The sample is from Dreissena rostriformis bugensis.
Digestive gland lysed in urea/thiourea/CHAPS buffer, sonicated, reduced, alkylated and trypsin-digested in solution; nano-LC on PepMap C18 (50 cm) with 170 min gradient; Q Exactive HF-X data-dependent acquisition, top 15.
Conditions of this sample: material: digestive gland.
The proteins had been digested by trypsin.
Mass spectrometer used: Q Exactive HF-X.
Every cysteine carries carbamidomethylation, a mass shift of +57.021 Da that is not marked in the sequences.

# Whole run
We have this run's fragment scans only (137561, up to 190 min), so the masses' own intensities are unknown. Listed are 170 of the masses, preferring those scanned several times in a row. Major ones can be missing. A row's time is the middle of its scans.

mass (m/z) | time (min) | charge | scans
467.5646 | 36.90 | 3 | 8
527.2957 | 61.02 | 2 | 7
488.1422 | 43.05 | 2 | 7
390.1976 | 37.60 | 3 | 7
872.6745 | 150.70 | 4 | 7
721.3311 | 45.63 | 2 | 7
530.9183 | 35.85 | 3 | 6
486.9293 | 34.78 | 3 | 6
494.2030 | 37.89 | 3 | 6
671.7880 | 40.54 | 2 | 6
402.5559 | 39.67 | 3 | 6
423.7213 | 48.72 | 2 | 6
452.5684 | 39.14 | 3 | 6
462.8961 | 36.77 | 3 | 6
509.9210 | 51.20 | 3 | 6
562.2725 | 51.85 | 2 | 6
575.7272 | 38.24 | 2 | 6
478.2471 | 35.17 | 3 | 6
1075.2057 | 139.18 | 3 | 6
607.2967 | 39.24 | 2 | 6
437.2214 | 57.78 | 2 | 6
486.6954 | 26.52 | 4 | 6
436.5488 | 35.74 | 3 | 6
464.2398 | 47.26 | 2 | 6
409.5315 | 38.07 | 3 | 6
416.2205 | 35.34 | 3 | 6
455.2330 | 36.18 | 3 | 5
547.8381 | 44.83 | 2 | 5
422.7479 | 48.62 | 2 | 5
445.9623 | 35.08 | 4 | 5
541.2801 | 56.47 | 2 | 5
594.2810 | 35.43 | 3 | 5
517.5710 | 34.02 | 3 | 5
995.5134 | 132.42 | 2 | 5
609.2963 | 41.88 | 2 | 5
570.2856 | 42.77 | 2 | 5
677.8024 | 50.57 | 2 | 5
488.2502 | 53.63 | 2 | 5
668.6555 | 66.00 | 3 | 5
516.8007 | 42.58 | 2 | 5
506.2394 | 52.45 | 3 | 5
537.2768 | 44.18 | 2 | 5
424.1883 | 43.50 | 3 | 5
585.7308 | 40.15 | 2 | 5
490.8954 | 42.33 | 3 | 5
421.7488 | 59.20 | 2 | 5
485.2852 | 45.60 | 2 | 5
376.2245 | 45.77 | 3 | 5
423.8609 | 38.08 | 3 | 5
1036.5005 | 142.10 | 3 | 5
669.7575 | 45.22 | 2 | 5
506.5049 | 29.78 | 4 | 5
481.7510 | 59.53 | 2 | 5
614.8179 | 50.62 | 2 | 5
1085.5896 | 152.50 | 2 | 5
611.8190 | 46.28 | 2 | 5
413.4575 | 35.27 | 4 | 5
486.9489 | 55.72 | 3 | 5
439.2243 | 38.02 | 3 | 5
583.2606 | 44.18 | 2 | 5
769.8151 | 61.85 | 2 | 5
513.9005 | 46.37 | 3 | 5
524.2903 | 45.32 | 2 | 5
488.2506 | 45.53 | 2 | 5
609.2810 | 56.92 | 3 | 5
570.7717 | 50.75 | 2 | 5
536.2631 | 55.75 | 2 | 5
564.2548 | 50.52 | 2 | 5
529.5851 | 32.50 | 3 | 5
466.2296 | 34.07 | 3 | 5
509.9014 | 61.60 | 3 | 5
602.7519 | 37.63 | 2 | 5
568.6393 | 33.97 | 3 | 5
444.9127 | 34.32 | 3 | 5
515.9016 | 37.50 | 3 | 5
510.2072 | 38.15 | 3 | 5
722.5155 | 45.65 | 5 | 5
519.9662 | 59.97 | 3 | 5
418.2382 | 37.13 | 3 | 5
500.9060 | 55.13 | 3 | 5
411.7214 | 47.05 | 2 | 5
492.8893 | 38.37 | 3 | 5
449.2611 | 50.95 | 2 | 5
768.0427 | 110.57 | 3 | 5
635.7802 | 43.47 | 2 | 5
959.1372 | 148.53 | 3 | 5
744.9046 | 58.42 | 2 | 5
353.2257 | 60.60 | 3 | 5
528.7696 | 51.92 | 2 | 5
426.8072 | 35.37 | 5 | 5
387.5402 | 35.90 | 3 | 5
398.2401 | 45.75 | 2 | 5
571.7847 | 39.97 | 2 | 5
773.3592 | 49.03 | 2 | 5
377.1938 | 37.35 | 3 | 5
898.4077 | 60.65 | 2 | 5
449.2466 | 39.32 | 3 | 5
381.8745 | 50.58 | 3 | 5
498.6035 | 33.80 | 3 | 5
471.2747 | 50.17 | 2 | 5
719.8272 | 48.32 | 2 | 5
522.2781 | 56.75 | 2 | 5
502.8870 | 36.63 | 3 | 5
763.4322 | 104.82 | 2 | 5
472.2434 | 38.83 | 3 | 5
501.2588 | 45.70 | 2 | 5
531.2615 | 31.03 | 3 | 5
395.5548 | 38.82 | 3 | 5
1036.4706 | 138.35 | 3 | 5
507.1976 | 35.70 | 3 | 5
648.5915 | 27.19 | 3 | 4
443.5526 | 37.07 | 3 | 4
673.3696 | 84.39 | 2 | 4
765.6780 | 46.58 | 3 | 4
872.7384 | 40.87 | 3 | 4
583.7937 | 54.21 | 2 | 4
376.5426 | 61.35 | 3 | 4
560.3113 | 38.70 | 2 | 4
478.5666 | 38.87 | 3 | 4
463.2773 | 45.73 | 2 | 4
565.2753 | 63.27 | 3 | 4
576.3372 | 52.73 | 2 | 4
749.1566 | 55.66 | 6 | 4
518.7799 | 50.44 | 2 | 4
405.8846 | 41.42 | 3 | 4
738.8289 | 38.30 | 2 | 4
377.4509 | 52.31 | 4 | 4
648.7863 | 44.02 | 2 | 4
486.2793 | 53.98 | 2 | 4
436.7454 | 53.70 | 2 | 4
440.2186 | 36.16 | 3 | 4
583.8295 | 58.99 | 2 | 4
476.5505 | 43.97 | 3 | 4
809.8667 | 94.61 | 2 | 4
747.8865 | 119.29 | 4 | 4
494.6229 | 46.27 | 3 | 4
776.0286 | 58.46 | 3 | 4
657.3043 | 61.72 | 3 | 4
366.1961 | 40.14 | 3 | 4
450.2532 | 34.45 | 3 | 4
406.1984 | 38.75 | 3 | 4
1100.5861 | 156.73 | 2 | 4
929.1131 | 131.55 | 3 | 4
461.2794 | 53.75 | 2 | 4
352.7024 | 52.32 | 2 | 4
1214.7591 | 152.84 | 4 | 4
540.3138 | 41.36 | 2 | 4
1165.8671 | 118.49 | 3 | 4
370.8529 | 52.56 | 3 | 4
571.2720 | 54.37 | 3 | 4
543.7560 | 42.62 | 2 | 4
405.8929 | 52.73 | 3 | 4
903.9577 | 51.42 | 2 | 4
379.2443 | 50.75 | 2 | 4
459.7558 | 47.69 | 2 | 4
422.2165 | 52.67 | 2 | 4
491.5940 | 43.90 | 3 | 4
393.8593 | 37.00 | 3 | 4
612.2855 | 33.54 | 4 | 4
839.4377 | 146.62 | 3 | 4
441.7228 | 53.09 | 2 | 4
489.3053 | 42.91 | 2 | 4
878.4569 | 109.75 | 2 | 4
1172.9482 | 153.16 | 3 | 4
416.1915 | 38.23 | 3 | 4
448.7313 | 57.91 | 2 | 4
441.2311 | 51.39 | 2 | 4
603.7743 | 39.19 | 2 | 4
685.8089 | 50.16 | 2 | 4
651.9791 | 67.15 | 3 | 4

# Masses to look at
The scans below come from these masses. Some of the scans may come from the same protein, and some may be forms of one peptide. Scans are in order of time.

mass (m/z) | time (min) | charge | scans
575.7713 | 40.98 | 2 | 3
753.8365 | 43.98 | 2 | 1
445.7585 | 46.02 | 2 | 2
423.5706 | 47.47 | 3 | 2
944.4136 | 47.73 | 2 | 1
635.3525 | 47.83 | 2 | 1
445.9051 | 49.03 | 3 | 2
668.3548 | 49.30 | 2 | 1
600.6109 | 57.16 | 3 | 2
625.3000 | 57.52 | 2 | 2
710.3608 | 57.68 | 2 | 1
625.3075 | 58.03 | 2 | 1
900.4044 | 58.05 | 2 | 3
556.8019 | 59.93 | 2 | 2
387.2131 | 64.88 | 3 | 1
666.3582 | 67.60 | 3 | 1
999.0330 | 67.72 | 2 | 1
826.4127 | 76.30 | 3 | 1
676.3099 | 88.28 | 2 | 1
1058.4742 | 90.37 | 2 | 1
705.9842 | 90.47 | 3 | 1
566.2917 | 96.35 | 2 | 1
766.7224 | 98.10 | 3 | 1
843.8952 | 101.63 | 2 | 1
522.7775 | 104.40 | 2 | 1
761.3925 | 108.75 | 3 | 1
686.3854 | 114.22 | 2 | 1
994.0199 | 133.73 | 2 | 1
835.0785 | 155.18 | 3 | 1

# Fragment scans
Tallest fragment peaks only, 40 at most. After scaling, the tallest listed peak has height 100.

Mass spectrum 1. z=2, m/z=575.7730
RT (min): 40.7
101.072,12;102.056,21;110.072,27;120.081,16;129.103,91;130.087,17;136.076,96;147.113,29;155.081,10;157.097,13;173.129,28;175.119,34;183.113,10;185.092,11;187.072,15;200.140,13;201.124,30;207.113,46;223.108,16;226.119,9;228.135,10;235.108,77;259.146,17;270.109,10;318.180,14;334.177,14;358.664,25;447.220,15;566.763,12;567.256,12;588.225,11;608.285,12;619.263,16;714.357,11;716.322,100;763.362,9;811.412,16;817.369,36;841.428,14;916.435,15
Labelled peaks:
  716.322 y8
  136.076 imm. Y
  129.103 y1-H2O
  235.108 b2
  207.113 a2
  817.369 y9
  201.124 internal VT
  147.113 y1
  173.129 internal VT-CO
  358.664 y8++
  102.056 imm. E
  130.087 y1-NH3
  619.263 y7
  916.435 y10
  447.220 y5
  187.072 internal EG
  318.180 y4
  334.177 b3
  567.256 p-NH3++
  566.763 p-H2O++
  183.113 internal VT-H2O
  155.081 internal PG
  270.109 internal PGD
Best hit: YAVTPGDEGGGK 99%
Source protein: Sodium/potassium-transporting ATPase subunit alpha (DPMN_079356, A0A9D3YSY5, Dreissena polymorpha)

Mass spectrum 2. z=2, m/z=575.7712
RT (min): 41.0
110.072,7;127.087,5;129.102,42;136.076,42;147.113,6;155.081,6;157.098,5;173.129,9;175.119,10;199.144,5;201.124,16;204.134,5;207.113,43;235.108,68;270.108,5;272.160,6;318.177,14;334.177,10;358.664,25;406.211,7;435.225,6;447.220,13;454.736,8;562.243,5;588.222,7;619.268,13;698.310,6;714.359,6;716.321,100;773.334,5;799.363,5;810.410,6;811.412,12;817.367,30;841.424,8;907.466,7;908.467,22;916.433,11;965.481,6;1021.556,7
Same precursor as scan 1 and at about the same time. Recurring here: that scan's y1, y4, y5, y7, y8, y8++, y9 and y10.
Labelled peaks:
  716.321 y8
  235.108 b2
  207.113 a2
  136.076 imm. Y
  129.102 y1-H2O
  817.367 y9
  358.664 y8++
  201.124 internal VT
  318.177 y4
  447.220 y5
  619.268 y7
  916.433 y10
  334.177 b3
  173.129 internal VT-CO
  698.310 y8-H2O
  155.081 internal PG
  272.160 internal AVT
  435.225 b4
  147.113 y1
  127.087 internal PG-CO
  562.243 y6
  204.134 y2
  270.108 internal PGD
  799.363 y9-H2O
Best hit: YAVTPGDEGGGK 99%
Source protein: Sodium/potassium-transporting ATPase subunit alpha (DPMN_079356, A0A9D3YSY5, Dreissena polymorpha)

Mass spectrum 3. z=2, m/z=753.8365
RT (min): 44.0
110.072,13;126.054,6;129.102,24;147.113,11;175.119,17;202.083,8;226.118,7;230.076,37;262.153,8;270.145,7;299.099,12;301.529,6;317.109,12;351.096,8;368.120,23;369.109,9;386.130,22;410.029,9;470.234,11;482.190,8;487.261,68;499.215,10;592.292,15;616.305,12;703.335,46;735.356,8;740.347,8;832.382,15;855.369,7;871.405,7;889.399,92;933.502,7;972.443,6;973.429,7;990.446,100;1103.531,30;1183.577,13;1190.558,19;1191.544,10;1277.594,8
Labelled peaks:
  990.446 y9
  889.399 y8
  487.261 y4
  703.335 y6
  230.076 b2
  1103.531 y10
  386.130 b4-H2O
  1190.558 y11
  175.119 y1
  832.382 y7
  299.099 b3-H2O
  317.109 b3
  616.305 y5
  470.234 y4-NH3
  499.215 b5-H2O
  262.153 y2
  202.083 a2
  1277.594 y12
  226.118 internal PQ
  972.443 y9-H2O
Best hit: DNSSLTGESEPQSR 99%
Source protein: Sodium/potassium-transporting ATPase subunit alpha (DPMN_079356, A0A9D3YSY5, Dreissena polymorpha)

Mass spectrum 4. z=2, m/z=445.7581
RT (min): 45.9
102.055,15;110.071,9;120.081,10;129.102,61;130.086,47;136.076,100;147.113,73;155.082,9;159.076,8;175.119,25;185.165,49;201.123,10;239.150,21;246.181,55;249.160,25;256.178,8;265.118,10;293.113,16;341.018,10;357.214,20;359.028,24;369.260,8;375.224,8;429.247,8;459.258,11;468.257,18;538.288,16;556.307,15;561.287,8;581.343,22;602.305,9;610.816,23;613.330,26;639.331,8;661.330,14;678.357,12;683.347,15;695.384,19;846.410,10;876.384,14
Labelled peaks:
  147.113 y1
  129.102 y1-H2O
  185.165 a2
  130.086 y1-NH3
  661.330 y6-NH3
  678.357 y6
  120.081 imm. F
Best hit: VIQAQGFK 90%
Source protein: Sodium/potassium-transporting ATPase subunit alpha (DPMN_079356, A0A9D3YSY5, Dreissena polymorpha)

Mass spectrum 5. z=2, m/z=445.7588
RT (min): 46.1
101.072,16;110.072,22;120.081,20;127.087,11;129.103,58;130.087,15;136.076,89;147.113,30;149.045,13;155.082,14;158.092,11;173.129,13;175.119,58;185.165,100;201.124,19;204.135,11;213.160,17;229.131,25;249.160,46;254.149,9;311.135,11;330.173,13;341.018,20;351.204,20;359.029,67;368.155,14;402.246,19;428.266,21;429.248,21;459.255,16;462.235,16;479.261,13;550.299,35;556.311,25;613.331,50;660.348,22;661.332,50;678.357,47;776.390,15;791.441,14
Labelled peaks:
  185.165 a2
  129.103 y1-H2O
  661.332 y6-NH3
  678.357 y6
  550.299 y5
  147.113 y1
  351.204 y3
  120.081 imm. F
  213.160 b2
  462.235 y4-NH3
  101.072 imm. Q
  130.087 y1-NH3
  791.441 y7
  479.261 y4
Best hit: VIQAQGFK 99%
Source protein: Sodium/potassium-transporting ATPase subunit alpha (DPMN_079356, A0A9D3YSY5, Dreissena polymorpha)

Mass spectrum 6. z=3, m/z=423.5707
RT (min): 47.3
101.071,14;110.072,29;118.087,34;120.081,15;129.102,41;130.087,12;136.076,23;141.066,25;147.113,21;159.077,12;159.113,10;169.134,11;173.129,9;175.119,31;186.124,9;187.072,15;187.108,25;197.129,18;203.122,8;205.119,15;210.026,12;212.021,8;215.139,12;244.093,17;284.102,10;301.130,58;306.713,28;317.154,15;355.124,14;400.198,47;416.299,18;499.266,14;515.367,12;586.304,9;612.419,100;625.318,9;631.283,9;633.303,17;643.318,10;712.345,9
Labelled peaks:
  612.419 y5
  175.119 y1
  306.713 y5++
  416.299 y3
  187.072 b2
  101.071 imm. Q
  515.367 y4
  159.077 a2
Best hit: ADQENVPVLKR 99%
Source protein: Sodium/potassium-transporting ATPase subunit alpha (DPMN_079356, A0A9D3YSY5, Dreissena polymorpha)

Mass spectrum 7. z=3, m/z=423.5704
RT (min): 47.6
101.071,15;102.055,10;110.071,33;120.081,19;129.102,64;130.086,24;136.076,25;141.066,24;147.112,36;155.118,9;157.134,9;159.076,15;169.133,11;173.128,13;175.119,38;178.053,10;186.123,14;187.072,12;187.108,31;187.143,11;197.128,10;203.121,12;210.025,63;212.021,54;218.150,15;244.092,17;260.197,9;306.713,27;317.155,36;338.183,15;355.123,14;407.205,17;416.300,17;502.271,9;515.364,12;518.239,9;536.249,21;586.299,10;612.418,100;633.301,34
Same precursor as scan 6 and at about the same time. Recurring here: that scan's b2, y1, y3, y4, y5 and y5++.
Labelled peaks:
  612.418 y5
  175.119 y1
  306.713 y5++
  416.300 y3
  101.071 imm. Q
  159.076 a2
  515.364 y4
  187.072 b2
  102.055 imm. E
Best hit: ADQENVPVLKR 99%
Source protein: Sodium/potassium-transporting ATPase subunit alpha (DPMN_079356, A0A9D3YSY5, Dreissena polymorpha)

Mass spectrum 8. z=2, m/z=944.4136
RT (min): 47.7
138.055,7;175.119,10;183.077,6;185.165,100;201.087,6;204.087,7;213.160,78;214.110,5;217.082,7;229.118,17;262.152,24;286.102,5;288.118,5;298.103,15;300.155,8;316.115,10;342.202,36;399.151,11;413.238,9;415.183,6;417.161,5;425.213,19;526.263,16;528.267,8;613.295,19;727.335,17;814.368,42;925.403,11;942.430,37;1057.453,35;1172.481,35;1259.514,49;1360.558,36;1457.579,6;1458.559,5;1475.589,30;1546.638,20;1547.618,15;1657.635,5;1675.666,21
Labelled peaks:
  185.165 a2
  213.160 b2
  1259.514 y11
  814.368 y7
  942.430 y8
  342.202 b3
  1360.558 y12
  1057.453 y9
  1172.481 y10
  1475.589 y13
  262.152 y2
  1675.666 y15
  1546.638 y14
  613.295 y5
  425.213 y3
  727.335 y6
  229.118 internal VE
  526.263 y4
  298.103 internal EAD-H2O
  925.403 y8-NH3
  316.115 internal EAD
  175.119 y1
  413.238 b4
  300.155 internal VEA
  528.267 b5
  217.082 internal DT
  415.183 internal VEAD
  201.087 internal EA
  1457.579 y13-H2O
  183.077 internal EA-H2O
  417.161 internal EADT
  288.118 internal ADT
  1458.559 y13-NH3
Best hit: IVEADTSDDQSNSTYSR 99%
Source protein: Sodium/potassium-transporting ATPase subunit alpha (DPMN_079356, A0A9D3YSY5, Dreissena polymorpha)

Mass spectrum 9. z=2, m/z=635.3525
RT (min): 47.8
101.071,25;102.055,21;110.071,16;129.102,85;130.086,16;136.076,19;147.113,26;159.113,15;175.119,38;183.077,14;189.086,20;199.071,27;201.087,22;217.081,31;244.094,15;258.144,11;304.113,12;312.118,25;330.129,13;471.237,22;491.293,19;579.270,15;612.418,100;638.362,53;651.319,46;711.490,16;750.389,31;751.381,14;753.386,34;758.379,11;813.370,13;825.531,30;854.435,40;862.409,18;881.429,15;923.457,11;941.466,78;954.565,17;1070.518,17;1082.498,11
Labelled peaks:
  612.418 y5
  175.119 y1
  825.531 y7
  101.071 imm. Q
  102.055 imm. E
  954.565 y8
  711.490 y6
Best hit: ADQENVPVLKR selected as M+1 99%
Source protein: Sodium/potassium-transporting ATPase subunit alpha (DPMN_079356, A0A9D3YSY5, Dreissena polymorpha)

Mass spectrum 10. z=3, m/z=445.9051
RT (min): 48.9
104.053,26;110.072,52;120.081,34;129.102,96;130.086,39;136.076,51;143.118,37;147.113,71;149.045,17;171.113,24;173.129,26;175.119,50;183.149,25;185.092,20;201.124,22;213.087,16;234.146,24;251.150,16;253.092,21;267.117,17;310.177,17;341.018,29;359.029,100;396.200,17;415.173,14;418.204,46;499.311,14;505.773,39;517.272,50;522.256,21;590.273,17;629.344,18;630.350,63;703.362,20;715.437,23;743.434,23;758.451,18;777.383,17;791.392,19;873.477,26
Labelled peaks:
  630.350 y5
  110.072 imm. H
  175.119 y1
  517.272 y4
  418.204 y3
  505.773 y8++
  873.477 y7
  185.092 a2
  758.451 y6
  213.087 b2
Best hit: DPLHDKLVNER 99%
Source protein: Sodium/potassium-transporting ATPase subunit alpha (DPMN_079356, A0A9D3YSY5, Dreissena polymorpha)

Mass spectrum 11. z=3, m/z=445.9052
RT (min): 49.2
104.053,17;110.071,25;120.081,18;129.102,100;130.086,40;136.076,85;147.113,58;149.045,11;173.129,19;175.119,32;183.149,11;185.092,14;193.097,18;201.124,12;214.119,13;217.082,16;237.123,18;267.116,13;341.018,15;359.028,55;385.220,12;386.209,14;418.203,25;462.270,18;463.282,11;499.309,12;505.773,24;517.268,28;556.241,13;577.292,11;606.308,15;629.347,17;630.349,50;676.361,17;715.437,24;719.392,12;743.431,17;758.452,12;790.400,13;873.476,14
The same precursor as scan 10 and at about the same time. Shared peaks include scan 10's y1, y3, y4, y5, y6, y7 and y8++.
Labelled peaks:
  630.349 y5
  175.119 y1
  517.268 y4
  418.203 y3
  110.071 imm. H
  505.773 y8++
  185.092 a2
  873.476 y7
  758.452 y6
Best hit: DPLHDKLVNER 99%
Source protein: Sodium/potassium-transporting ATPase subunit alpha (DPMN_079356, A0A9D3YSY5, Dreissena polymorpha)

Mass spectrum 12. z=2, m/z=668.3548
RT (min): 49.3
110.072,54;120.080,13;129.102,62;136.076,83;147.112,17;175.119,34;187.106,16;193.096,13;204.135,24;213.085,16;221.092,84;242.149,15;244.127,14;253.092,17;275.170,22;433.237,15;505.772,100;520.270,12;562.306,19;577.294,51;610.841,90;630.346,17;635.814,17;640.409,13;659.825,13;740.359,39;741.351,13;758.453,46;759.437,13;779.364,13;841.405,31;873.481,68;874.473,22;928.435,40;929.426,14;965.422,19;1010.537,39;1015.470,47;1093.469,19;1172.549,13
Same neutral mass as scan 11, at another charge and at about the same time. Shared peaks include that scan's y1, y5, y6, y7 and y8++.
Labelled peaks:
  505.772 y8++
  610.841 y10++
  873.481 y7
  110.072 imm. H
  758.453 y6
  1010.537 y8
  175.119 y1
  562.306 y9++
  630.346 y5
  213.085 b2
Best hit: DPLHDKLVNER 99%
Source protein: Sodium/potassium-transporting ATPase subunit alpha (DPMN_079356, A0A9D3YSY5, Dreissena polymorpha)
Probably mixed in: YGVSSTYGSSAAGK, charge 2, m/z 667.81; its peaks: y1 147.112, y2 204.135, b2 221.092, y3 275.170, y6 520.270, y7 577.294, y8 740.359, y9 841.405, y10 928.435, y11 1015.470

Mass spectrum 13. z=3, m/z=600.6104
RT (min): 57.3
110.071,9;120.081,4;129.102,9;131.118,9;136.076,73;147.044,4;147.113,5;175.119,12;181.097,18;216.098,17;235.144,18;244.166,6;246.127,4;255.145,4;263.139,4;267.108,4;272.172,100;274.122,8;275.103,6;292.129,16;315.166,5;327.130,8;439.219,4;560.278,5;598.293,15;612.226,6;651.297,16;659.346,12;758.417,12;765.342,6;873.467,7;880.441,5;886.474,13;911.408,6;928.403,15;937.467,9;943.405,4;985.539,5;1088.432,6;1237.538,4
Labelled peaks:
  272.172 y2
  136.076 imm. Y
  292.129 b2
  598.293 y5
  175.119 y1
  110.071 imm. H
  274.122 b2-H2O
  327.130 internal DPN
  275.103 b2-NH3
  315.166 internal QVS
  255.145 y2-NH3
  267.108 internal HE
  943.405 y8
Best hit: YQVSIHETEDPNDPR 90%
Source protein: Sodium/potassium-transporting ATPase subunit alpha (DPMN_079356, A0A9D3YSY5, Dreissena polymorpha)

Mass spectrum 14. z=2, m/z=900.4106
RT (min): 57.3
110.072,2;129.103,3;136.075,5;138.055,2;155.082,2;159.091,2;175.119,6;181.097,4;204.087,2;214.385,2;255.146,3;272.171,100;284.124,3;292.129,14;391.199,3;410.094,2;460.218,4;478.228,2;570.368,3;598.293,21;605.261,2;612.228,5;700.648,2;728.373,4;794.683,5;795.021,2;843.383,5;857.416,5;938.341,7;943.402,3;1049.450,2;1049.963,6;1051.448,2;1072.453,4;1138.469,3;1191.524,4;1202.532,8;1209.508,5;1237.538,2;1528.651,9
The same neutral mass as scan 13, in a different charge state and at about the same time. Shared peaks include that scan's b2, y1, y2, y5 and y8.
Labelled peaks:
  272.171 y2
  598.293 y5
  292.129 b2
  1528.651 b13
  1202.532 b10
  175.119 y1
  136.075 imm. Y
  857.416 b7
  1209.508 y10
  460.218 b4-H2O
  1072.453 y9
  728.373 b6
  943.402 y8
  255.146 y2-NH3
  391.199 b3
  605.261 y10++
  478.228 b4
  110.072 imm. H
Best hit: YQVSIHETEDPNDPR 99%
Source protein: Sodium/potassium-transporting ATPase subunit alpha (DPMN_079356, A0A9D3YSY5, Dreissena polymorpha)

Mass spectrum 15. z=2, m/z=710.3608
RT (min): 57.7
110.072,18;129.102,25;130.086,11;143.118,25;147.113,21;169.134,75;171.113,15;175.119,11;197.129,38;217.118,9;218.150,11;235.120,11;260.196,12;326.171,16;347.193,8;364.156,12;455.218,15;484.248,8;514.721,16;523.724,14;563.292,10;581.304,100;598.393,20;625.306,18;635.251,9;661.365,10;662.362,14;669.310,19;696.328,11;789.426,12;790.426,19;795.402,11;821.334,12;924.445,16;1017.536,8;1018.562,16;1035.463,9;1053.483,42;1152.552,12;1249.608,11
Labelled peaks:
  581.304 y5
  169.134 internal PV-CO
  1053.483 y9
  197.129 internal PV
  143.118 a2
  129.102 y1-H2O
  147.113 y1
  669.310 internal PVEEVD
  625.306 y11++
  110.072 imm. H
  924.445 y8
  326.171 internal PVE
  171.113 b2
  1152.552 y10
  795.402 y7
  130.086 y1-NH3
  696.328 y6
  1249.608 y11
  218.150 y2
  235.120 internal PH
  563.292 y5-H2O
  1035.463 y9-H2O
  347.193 y3
  484.248 y4
Best hit: GIPVEEVDPHEAK 99%
Source protein: Sodium/potassium-transporting ATPase subunit alpha (DPMN_079356, A0A9D3YSY5, Dreissena polymorpha)

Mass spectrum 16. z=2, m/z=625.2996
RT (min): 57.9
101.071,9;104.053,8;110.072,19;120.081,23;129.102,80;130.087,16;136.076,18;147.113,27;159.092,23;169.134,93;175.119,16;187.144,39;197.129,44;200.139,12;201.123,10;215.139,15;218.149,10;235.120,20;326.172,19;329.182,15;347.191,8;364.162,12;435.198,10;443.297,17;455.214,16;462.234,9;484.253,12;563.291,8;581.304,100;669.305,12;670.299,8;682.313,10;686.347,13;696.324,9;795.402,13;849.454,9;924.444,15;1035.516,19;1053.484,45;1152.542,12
Compared with scan 15, this peptide measures about 170.12 Da lighter. The peaks in common include that scan's y3, y4, y5, y6, y7, y8, y9 and y10.
Labelled peaks:
  581.304 y5
  169.134 a2
  129.102 y1-H2O
  1053.484 y9
  197.129 b2
  147.113 y1
  235.120 internal PH
  110.072 imm. H
  326.172 b3
  130.087 y1-NH3
  455.214 b4
  924.444 y8
  329.182 y3-H2O
  795.402 y7
  1152.542 y10
  669.305 b6
  484.253 y4
  200.139 y2-H2O
  364.162 internal PHE
  435.198 internal PHEA
  201.123 y2-NH3
  218.149 y2
  696.324 y6
  563.291 y5-H2O
  347.191 y3
Best hit: PVEEVDPHEAK 90%
Source protein: Sodium/potassium-transporting ATPase subunit alpha (DPMN_079356, A0A9D3YSY5, Dreissena polymorpha)

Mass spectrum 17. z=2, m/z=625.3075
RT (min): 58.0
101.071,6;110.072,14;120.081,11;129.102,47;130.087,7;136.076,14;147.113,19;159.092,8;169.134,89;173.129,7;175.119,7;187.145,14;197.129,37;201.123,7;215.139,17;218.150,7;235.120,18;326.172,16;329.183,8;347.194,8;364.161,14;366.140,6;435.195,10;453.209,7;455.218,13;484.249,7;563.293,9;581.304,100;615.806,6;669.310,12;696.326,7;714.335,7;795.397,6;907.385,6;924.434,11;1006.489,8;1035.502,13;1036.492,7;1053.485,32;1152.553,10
Same precursor as scan 16 and at about the same time. The peaks in common include that scan's y3, y4, y5, y6, y7, y8, y9 and y10.
Labelled peaks:
  581.304 y5
  169.134 a2
  129.102 y1-H2O
  197.129 b2
  1053.485 y9
  147.113 y1
  235.120 internal PH
  326.172 b3
  110.072 imm. H
  364.161 internal PHE
  455.218 b4
  669.310 b6
  924.434 y8
  1152.553 y10
  563.293 y5-H2O
  329.183 y3-H2O
  347.194 y3
  484.249 y4
  218.150 y2
  696.326 y6
  130.087 y1-NH3
  201.123 y2-NH3
  795.397 y7
Best hit: PVEEVDPHEAK 99%
Source protein: Sodium/potassium-transporting ATPase subunit alpha (DPMN_079356, A0A9D3YSY5, Dreissena polymorpha)

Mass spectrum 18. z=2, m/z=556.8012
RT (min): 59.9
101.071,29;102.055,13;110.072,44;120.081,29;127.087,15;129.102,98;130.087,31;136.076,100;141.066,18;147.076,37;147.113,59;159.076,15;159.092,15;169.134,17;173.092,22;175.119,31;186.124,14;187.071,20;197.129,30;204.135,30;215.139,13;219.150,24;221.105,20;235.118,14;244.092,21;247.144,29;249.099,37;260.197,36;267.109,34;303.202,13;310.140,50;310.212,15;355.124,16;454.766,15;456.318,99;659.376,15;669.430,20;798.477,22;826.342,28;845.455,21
Against scan 7, this peptide measures about 156.10 Da lighter. The peaks in common include scan 7's b2. Moved by the same mass: scan 7's y3 to 260.197 (y2 here), y5 to 456.318 (y4 here).
Labelled peaks:
  456.318 y4
  129.102 y1-H2O
  147.113 y1
  260.197 y2
  130.087 y1-NH3
  101.071 imm. Q
  798.477 y7
  669.430 y6
  187.071 b2
  454.766 y8-H2O++
  310.212 internal PVL
  159.076 a2
  102.055 imm. E
Best hit: ADQENVPVLK 99%
Source protein: Sodium/potassium-transporting ATPase subunit alpha (DPMN_079356, A0A9D3YSY5, Dreissena polymorpha)

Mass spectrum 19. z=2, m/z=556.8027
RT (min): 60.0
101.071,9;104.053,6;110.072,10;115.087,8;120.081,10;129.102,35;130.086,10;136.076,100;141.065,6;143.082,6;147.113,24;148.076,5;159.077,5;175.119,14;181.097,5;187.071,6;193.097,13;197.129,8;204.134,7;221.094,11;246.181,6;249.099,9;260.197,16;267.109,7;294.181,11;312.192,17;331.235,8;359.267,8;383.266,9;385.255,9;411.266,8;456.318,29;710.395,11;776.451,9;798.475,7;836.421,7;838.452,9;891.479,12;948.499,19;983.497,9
The same precursor as scan 18 and at about the same time. Shared peaks include that scan's b2, y1, y2, y4 and y7.
Labelled peaks:
  129.102 y1-H2O
  456.318 y4
  147.113 y1
  260.197 y2
  130.086 y1-NH3
  101.071 imm. Q
  359.267 y3
  798.475 y7
  187.071 b2
  159.077 a2
Best hit: ADQENVPVLK 99%
Source protein: Sodium/potassium-transporting ATPase subunit alpha (DPMN_079356, A0A9D3YSY5, Dreissena polymorpha)

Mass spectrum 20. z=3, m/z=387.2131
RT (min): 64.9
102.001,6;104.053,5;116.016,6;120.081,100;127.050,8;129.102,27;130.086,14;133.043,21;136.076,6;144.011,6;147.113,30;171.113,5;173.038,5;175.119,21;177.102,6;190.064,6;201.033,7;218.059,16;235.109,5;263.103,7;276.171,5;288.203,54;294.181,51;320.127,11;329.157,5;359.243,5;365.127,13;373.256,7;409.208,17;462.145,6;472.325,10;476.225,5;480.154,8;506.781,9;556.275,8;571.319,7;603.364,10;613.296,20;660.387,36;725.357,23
Labelled peaks:
  120.081 imm. F
  288.203 y2
  175.119 y1
  506.781 y9++
  571.319 y5
  177.102 a2
Best hit: FGD[Methyl]RVPADIR 30%; alternatively FGDRVPAD[Methyl]IR 30%; alternatively FGDR[Methyl]VPADIR 25%
Source protein: Sodium/potassium-transporting ATPase subunit alpha (DPMN_079356, A0A9D3YSY5, Dreissena polymorpha)

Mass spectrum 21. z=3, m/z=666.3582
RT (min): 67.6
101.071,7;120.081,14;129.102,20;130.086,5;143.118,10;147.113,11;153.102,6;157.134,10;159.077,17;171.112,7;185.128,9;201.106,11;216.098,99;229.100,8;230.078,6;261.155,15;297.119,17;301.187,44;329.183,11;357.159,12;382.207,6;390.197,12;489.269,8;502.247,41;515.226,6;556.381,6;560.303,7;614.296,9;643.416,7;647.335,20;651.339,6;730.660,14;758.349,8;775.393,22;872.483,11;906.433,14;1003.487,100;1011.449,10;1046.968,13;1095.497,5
Labelled peaks:
  129.102 y1-H2O
  297.119 b3-NH3
  872.483 y8
  147.113 y1
  643.416 y6
  101.071 a1
  651.339 y13++
  556.381 y5
  130.086 y1-NH3
Best hit: QGQIVAVTGDGVNDSPALKK 90%
Source protein: Sodium/potassium-transporting ATPase subunit alpha (DPMN_079356, A0A9D3YSY5, Dreissena polymorpha)

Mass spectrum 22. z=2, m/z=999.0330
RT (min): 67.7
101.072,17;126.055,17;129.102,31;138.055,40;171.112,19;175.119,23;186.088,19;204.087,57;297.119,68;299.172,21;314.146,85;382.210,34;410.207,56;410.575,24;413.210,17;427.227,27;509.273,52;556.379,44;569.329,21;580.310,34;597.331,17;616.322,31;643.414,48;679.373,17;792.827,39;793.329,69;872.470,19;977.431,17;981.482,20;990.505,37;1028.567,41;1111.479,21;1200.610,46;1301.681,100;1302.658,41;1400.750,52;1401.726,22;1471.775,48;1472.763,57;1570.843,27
Same neutral mass as scan 21, at another charge and at about the same time. The peaks in common include scan 21's y5, y6 and y8.
Labelled peaks:
  1301.681 y13
  314.146 b3
  297.119 b3-NH3
  410.207 b4-NH3
  509.273 b5-NH3
  1400.750 y14
  643.414 y6
  1471.775 y15
  1200.610 y12
  556.379 y5
  1028.567 y10
  990.505 p-NH3++
  580.310 b6-NH3
  129.102 y1-H2O
  1570.843 y16
  427.227 b4
  299.172 internal GQI
  171.112 internal VA
  872.470 y8
  186.088 b2
  597.331 b6
  101.072 a1
  679.373 b7-NH3
Best hit: QGQIVAVTGDGVNDSPALKK 99%
Source protein: Sodium/potassium-transporting ATPase subunit alpha (DPMN_079356, A0A9D3YSY5, Dreissena polymorpha)

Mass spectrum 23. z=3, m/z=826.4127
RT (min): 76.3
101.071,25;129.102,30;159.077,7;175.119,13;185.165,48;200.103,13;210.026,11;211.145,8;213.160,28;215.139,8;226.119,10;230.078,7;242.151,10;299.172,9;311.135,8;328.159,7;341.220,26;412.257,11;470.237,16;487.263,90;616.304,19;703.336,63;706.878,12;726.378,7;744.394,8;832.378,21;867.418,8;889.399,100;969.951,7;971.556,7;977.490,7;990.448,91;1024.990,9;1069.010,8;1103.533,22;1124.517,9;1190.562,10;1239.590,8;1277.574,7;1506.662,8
Compared with scan 3, the neutral mass is about 970.56 Da heavier. Recurring here: scan 3's y4, y5, y6, y7, y8, y9, y10 and y11.
Labelled peaks:
  889.399 y8
  990.448 y9
  487.263 y4
  703.336 y6
  185.165 a2
  213.160 b2
  341.220 b3
  101.071 imm. Q
  1103.533 y10
  832.378 y7
  616.304 y5
  470.237 y4-NH3
  175.119 y1
  200.103 internal QA
  412.257 b4
  1190.562 y11
  226.119 internal PQ
  242.151 internal IQ
  1124.517 y21-NH3++
  1069.010 y20++
  1506.662 y14
  215.139 internal LT
  867.418 y16++
  159.077 internal TG
  328.159 internal QAQ
  230.078 internal DN
Best hit: VIQAQGFKVDNSSLTGESEPQSR 99%
Source protein: Sodium/potassium-transporting ATPase subunit alpha (DPMN_079356, A0A9D3YSY5, Dreissena polymorpha)

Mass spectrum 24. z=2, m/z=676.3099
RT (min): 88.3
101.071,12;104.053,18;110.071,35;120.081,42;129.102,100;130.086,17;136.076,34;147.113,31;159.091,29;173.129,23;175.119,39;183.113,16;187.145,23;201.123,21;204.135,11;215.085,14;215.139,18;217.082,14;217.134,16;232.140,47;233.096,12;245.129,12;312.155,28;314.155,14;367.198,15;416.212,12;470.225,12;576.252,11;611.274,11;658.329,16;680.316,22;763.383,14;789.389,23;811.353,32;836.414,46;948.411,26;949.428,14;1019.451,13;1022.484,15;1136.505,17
Labelled peaks:
  232.140 y2
  120.081 imm. F
  175.119 y1
  110.071 imm. H
  811.353 y6
  159.091 imm. W
  948.411 y7
  680.316 y5
  104.053 imm. M
  314.155 b3-H2O
  215.085 b2-H2O
  1019.451 y8
  233.096 b2
Best hit: MTVAHMWFDGR selected as M+1 99%
Source protein: Sodium/potassium-transporting ATPase subunit alpha (DPMN_079356, A0A9D3YSY5, Dreissena polymorpha)

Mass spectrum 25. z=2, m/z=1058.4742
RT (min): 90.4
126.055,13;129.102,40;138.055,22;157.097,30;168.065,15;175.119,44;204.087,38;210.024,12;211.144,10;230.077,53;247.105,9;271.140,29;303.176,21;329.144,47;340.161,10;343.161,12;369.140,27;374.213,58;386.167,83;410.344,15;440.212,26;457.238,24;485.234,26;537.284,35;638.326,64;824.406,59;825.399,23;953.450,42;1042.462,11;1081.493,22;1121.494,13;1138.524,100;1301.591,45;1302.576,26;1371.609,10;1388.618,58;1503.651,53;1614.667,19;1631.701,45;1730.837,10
Labelled peaks:
  1138.524 y9
  386.167 b4
  638.326 y5
  824.406 y6
  1388.618 y11
  374.213 y3
  230.077 internal ND
  1503.651 y12
  329.144 internal VND
  1301.591 y10
  1631.701 y13
  175.119 y1
  953.450 y7
  129.102 a2
  537.284 y4
  157.097 b2
  271.140 b3
  369.140 b4-NH3
  485.234 b5
  457.238 a5
  1081.493 y8
  303.176 y2
  1614.667 y13-NH3
  1121.494 y9-NH3
  343.161 internal DVQ
  1371.609 y11-NH3
Best hit: GVNDVQDSYGQEWTYAQR 99%
Source protein: Sodium/potassium-transporting ATPase subunit alpha (DPMN_079356, A0A9D3YSY5, Dreissena polymorpha)

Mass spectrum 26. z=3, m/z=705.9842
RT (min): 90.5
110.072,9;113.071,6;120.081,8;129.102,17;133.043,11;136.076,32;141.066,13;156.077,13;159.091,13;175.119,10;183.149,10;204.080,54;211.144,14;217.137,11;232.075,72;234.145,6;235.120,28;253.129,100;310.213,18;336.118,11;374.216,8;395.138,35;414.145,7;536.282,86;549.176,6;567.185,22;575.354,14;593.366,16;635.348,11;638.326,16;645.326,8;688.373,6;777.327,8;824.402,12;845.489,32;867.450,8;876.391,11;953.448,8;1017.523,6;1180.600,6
The same neutral mass as scan 25, in a different charge state and at about the same time. Shared peaks include scan 25's y1, y3, y5, y6 and y7.
Labelled peaks:
  253.129 b3-H2O
  136.076 imm. Y
  129.102 a2
  638.326 y5
  159.091 imm. W
  824.402 y6
  175.119 y1
  953.448 y7
  374.216 y3
Best hit: GVNDVQDSYGQEWTYAQR 90%
Source protein: Sodium/potassium-transporting ATPase subunit alpha (DPMN_079356, A0A9D3YSY5, Dreissena polymorpha)

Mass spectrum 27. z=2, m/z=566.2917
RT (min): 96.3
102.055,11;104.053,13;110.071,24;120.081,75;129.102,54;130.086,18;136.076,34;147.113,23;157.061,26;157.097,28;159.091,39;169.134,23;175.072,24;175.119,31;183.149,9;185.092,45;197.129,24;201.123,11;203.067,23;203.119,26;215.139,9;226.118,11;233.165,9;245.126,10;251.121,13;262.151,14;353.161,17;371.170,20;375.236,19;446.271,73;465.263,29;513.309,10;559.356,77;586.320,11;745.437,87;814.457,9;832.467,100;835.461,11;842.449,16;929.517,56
Labelled peaks:
  832.467 y7
  745.437 y6
  559.356 y5
  446.271 y4
  929.517 y8
  185.092 internal PS
  159.091 imm. W
  175.119 y1
  465.263 y8++
  157.097 internal PS-CO
  175.072 a2
  203.067 b2
  371.170 internal PSW
  375.236 y3
  353.161 internal PSW-H2O
  262.151 y2
  201.123 internal LS
  245.126 y2-NH3
  814.457 y7-H2O
Best hit: SDPSWLALSR 99%
Source protein: Sodium/potassium-transporting ATPase subunit alpha (DPMN_079356, A0A9D3YSY5, Dreissena polymorpha)

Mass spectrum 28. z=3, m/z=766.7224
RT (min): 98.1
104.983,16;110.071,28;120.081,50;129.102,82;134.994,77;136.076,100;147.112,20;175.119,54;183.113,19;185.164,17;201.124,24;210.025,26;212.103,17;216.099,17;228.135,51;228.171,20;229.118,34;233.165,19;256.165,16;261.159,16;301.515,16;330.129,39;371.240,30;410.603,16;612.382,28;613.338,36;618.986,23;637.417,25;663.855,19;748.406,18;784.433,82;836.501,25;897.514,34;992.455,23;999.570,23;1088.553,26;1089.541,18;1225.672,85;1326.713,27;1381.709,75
Labelled peaks:
  136.076 imm. Y
  1225.672 y10
  175.119 y1
  228.135 b2
  613.338 y10++
  110.071 imm. H
  1326.713 y11
  836.501 y7
  637.417 y5
  999.570 y8
  663.855 y11++
Best hit: LNTDPNM[Oxidation]GLTPEYAQHVLLR 90%
Source protein: Sodium/potassium-transporting ATPase subunit alpha (DPMN_079356, A0A9D3YSY5, Dreissena polymorpha)

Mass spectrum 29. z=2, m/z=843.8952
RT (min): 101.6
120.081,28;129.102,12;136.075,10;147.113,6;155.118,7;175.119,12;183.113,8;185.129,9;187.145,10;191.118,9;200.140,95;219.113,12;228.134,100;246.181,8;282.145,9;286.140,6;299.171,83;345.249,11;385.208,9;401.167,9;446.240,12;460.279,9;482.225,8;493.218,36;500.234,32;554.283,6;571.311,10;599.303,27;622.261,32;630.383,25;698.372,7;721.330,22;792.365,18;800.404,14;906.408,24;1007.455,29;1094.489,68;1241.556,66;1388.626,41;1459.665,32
Labelled peaks:
  228.134 b2
  200.140 a2
  299.171 b3
  1094.489 y10
  1241.556 y11
  1388.626 y12
  493.218 y4
  622.261 y5
  1459.665 y13
  1007.455 y9
  120.081 imm. F
  906.408 y8
  721.330 y6
  792.365 y7
  175.119 y1
  446.240 b4
  219.113 internal AF
  282.145 b3-NH3
  185.129 internal IA
  191.118 internal AF-CO
  286.140 internal VEG
Best hit: NIAFFSTNAVEGTCR 99%
Source protein: Sodium/potassium-transporting ATPase subunit alpha (DPMN_079356, A0A9D3YSY5, Dreissena polymorpha)

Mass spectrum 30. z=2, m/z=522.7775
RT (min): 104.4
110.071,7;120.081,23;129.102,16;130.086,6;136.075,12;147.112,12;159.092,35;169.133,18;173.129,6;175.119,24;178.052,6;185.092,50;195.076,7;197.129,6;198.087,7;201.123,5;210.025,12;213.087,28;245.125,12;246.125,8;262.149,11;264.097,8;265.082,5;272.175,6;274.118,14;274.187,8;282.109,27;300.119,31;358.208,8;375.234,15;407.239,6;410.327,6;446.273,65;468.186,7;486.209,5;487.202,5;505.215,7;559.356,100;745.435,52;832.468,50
Relative to scan 27, the neutral mass is about 87.03 Da lighter. Shared peaks include scan 27's y1, y2, y3, y4, y5, y6 and y7.
Labelled peaks:
  559.356 y5
  446.273 y4
  745.435 y6
  832.468 y7
  185.092 a2
  159.092 imm. W
  300.119 b3
  213.087 b2
  282.109 b3-H2O
  175.119 y1
  375.234 y3
  274.118 internal SW
  245.125 y2-NH3
  262.149 y2
  246.125 internal SW-CO
  358.208 y3-NH3
  195.076 b2-H2O
  468.186 b4-H2O
  173.129 internal LS-CO
  201.123 internal LS
Best hit: DPSWLALSR 99%
Source protein: Sodium/potassium-transporting ATPase subunit alpha (DPMN_079356, A0A9D3YSY5, Dreissena polymorpha)

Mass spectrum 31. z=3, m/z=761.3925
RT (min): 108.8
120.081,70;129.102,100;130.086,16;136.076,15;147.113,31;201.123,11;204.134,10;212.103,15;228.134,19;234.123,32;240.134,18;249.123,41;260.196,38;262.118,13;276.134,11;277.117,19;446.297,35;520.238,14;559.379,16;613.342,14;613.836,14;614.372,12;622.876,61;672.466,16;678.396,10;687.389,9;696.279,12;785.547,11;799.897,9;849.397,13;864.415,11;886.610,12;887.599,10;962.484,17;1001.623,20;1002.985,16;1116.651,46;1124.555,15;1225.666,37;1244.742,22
Against scan 28, this peptide measures about 15.99 Da lighter. Recurring here: that scan's b2, y10 and y10++.
Labelled peaks:
  1225.666 y10
  228.134 b2
  136.076 imm. Y
  613.342 y10++
Best hit: LNTDPNMGLTPEYAQHVLLR 60%
Source protein: Sodium/potassium-transporting ATPase subunit alpha (DPMN_079356, A0A9D3YSY5, Dreissena polymorpha), if the peptide is right

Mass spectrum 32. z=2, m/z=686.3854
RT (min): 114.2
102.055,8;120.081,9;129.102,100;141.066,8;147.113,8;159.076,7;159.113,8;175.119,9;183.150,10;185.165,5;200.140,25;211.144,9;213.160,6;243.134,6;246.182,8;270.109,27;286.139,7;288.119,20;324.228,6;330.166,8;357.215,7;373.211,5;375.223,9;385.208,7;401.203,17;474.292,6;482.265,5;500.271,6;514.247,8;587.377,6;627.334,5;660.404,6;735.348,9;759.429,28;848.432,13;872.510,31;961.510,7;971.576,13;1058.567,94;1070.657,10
Labelled peaks:
  129.102 y1-H2O
  872.510 y8
  759.429 y7
  270.109 b3-H2O
  288.119 b3
  401.203 b4
  971.576 y9
  375.223 y3
  141.066 b2-H2O
  330.166 internal SEL
  102.055 imm. E
  147.113 y1
  246.182 y2
  159.076 b2
  286.139 internal LGD
  357.215 y3-H2O
  385.208 internal VLGD
  474.292 y4
  587.377 y5
  500.271 b5
  373.211 a4
  482.265 b5-H2O
Best hit: ASELVLGDIVEVK 90%
Source protein: Sodium/potassium-transporting ATPase subunit alpha (DPMN_079356, A0A9D3YSY5, Dreissena polymorpha)

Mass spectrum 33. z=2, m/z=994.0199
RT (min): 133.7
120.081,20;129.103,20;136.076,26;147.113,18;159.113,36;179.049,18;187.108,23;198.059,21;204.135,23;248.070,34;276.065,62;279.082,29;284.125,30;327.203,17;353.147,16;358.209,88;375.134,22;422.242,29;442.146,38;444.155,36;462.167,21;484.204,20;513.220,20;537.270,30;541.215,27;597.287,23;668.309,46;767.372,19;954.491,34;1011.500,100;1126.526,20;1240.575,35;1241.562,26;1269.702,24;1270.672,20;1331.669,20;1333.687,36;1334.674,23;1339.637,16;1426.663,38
Labelled peaks:
  129.103 a2
  1331.669 y12
  327.203 b4
Best hit: GVGIISEGSLTIEDIAEQR 60%
Source protein: Sodium/potassium-transporting ATPase subunit alpha (DPMN_079356, A0A9D3YSY5, Dreissena polymorpha), if the peptide is right

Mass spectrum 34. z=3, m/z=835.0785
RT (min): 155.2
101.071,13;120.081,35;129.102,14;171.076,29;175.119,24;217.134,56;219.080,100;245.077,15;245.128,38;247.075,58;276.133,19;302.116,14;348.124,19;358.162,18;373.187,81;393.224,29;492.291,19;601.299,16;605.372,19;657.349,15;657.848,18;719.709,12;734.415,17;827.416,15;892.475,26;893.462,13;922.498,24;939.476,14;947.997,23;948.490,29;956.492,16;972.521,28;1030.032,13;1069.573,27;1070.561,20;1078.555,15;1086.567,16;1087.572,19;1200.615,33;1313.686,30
Labelled peaks:
  219.080 a2
  373.187 internal PFQ
  247.075 b2
  217.134 internal PF-CO
  245.128 internal PF
  120.081 imm. F
  1200.615 y10
  1313.686 y11
  393.224 y3
  972.521 y8
  892.475 y15++
  175.119 y1
  947.997 y16-NH3++
  605.372 y5
  276.133 internal FQ
  1087.572 y9 isotope
  492.291 y4
  348.124 b3
  657.848 y11++ isotope
  358.162 internal IDE
  601.299 internal PFQID
  1086.567 y9
  956.492 y16++
  657.349 y11++
  1078.555 y18++
  245.077 internal DE
  827.416 y14-NH3++
  1030.032 y17++
  101.071 imm. Q
Best hit: DMTPFQIDEILNNHSE[Methyl]IVFAR 60%
Source protein: Sodium/potassium-transporting ATPase subunit alpha (DPMN_079356, A0A9D3YSY5, Dreissena polymorpha), if the peptide is right

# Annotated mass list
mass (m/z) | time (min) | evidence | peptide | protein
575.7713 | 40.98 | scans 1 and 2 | YAVTPGDEGGGK | Sodium/potassium-transporting ATPase subunit alpha (A0A9D3YSY5)
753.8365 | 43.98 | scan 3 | DNSSLTGESEPQSR | Sodium/potassium-transporting ATPase subunit alpha (A0A9D3YSY5)
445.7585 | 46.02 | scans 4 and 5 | VIQAQGFK | Sodium/potassium-transporting ATPase subunit alpha (A0A9D3YSY5)
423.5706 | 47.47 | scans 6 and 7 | ADQENVPVLKR | Sodium/potassium-transporting ATPase subunit alpha (A0A9D3YSY5)
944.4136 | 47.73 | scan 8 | IVEADTSDDQSNSTYSR | Sodium/potassium-transporting ATPase subunit alpha (A0A9D3YSY5)
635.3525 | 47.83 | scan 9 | ADQENVPVLKR selected as M+1 | Sodium/potassium-transporting ATPase subunit alpha (A0A9D3YSY5)
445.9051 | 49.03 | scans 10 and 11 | DPLHDKLVNER | Sodium/potassium-transporting ATPase subunit alpha (A0A9D3YSY5)
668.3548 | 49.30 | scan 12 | DPLHDKLVNER | Sodium/potassium-transporting ATPase subunit alpha (A0A9D3YSY5)
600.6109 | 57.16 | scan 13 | YQVSIHETEDPNDPR | Sodium/potassium-transporting ATPase subunit alpha (A0A9D3YSY5)
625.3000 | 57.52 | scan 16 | PVEEVDPHEAK | Sodium/potassium-transporting ATPase subunit alpha (A0A9D3YSY5)
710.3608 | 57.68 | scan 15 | GIPVEEVDPHEAK | Sodium/potassium-transporting ATPase subunit alpha (A0A9D3YSY5)
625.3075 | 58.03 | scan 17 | PVEEVDPHEAK | Sodium/potassium-transporting ATPase subunit alpha (A0A9D3YSY5)
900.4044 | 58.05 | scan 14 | YQVSIHETEDPNDPR | Sodium/potassium-transporting ATPase subunit alpha (A0A9D3YSY5)
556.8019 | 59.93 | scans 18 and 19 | ADQENVPVLK | Sodium/potassium-transporting ATPase subunit alpha (A0A9D3YSY5)
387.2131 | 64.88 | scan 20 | FGD[Methyl]RVPADIR (site uncertain) | Sodium/potassium-transporting ATPase subunit alpha (A0A9D3YSY5)
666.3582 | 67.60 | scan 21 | QGQIVAVTGDGVNDSPALKK | Sodium/potassium-transporting ATPase subunit alpha (A0A9D3YSY5)
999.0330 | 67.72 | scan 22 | QGQIVAVTGDGVNDSPALKK | Sodium/potassium-transporting ATPase subunit alpha (A0A9D3YSY5)
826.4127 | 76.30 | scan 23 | VIQAQGFKVDNSSLTGESEPQSR | Sodium/potassium-transporting ATPase subunit alpha (A0A9D3YSY5)
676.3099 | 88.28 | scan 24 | MTVAHMWFDGR selected as M+1 | Sodium/potassium-transporting ATPase subunit alpha (A0A9D3YSY5)
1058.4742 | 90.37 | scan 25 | GVNDVQDSYGQEWTYAQR | Sodium/potassium-transporting ATPase subunit alpha (A0A9D3YSY5)
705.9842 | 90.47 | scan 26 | GVNDVQDSYGQEWTYAQR | Sodium/potassium-transporting ATPase subunit alpha (A0A9D3YSY5)
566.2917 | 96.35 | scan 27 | SDPSWLALSR | Sodium/potassium-transporting ATPase subunit alpha (A0A9D3YSY5)
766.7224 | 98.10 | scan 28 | LNTDPNM[Oxidation]GLTPEYAQHVLLR | Sodium/potassium-transporting ATPase subunit alpha (A0A9D3YSY5)
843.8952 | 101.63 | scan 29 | NIAFFSTNAVEGTCR | Sodium/potassium-transporting ATPase subunit alpha (A0A9D3YSY5)
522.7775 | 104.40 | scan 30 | DPSWLALSR | Sodium/potassium-transporting ATPase subunit alpha (A0A9D3YSY5)
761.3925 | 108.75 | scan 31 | LNTDPNMGLTPEYAQHVLLR (uncertain) | Sodium/potassium-transporting ATPase subunit alpha (A0A9D3YSY5), if the peptide is right
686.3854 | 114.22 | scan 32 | ASELVLGDIVEVK | Sodium/potassium-transporting ATPase subunit alpha (A0A9D3YSY5)
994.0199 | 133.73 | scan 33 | GVGIISEGSLTIEDIAEQR (uncertain) | Sodium/potassium-transporting ATPase subunit alpha (A0A9D3YSY5), if the peptide is right
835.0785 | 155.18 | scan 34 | DMTPFQIDEILNNHSE[Methyl]IVFAR (uncertain) | Sodium/potassium-transporting ATPase subunit alpha (A0A9D3YSY5), if the peptide is right

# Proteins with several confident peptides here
- Scans 1, 2, 3, 4, 5, 6, 7, 8, 9, 10, 11, 12, 13, 14, 15, 16, 17, 18, 19, 20, 21, 22, 23, 24, 25, 26, 27, 28, 29, 30 and 32: 20 peptides of Sodium/potassium-transporting ATPase subunit alpha (DPMN_079356, A0A9D3YSY5, Dreissena polymorpha). These scans cover residues 20-31, 63-82, 190-235, 249-263, 394-431, 443-453, 496-510, 657-669, 716-735, 846-856 and 902-919 of its 1031 residues. Scans 31, 33 and 34 may belong here too.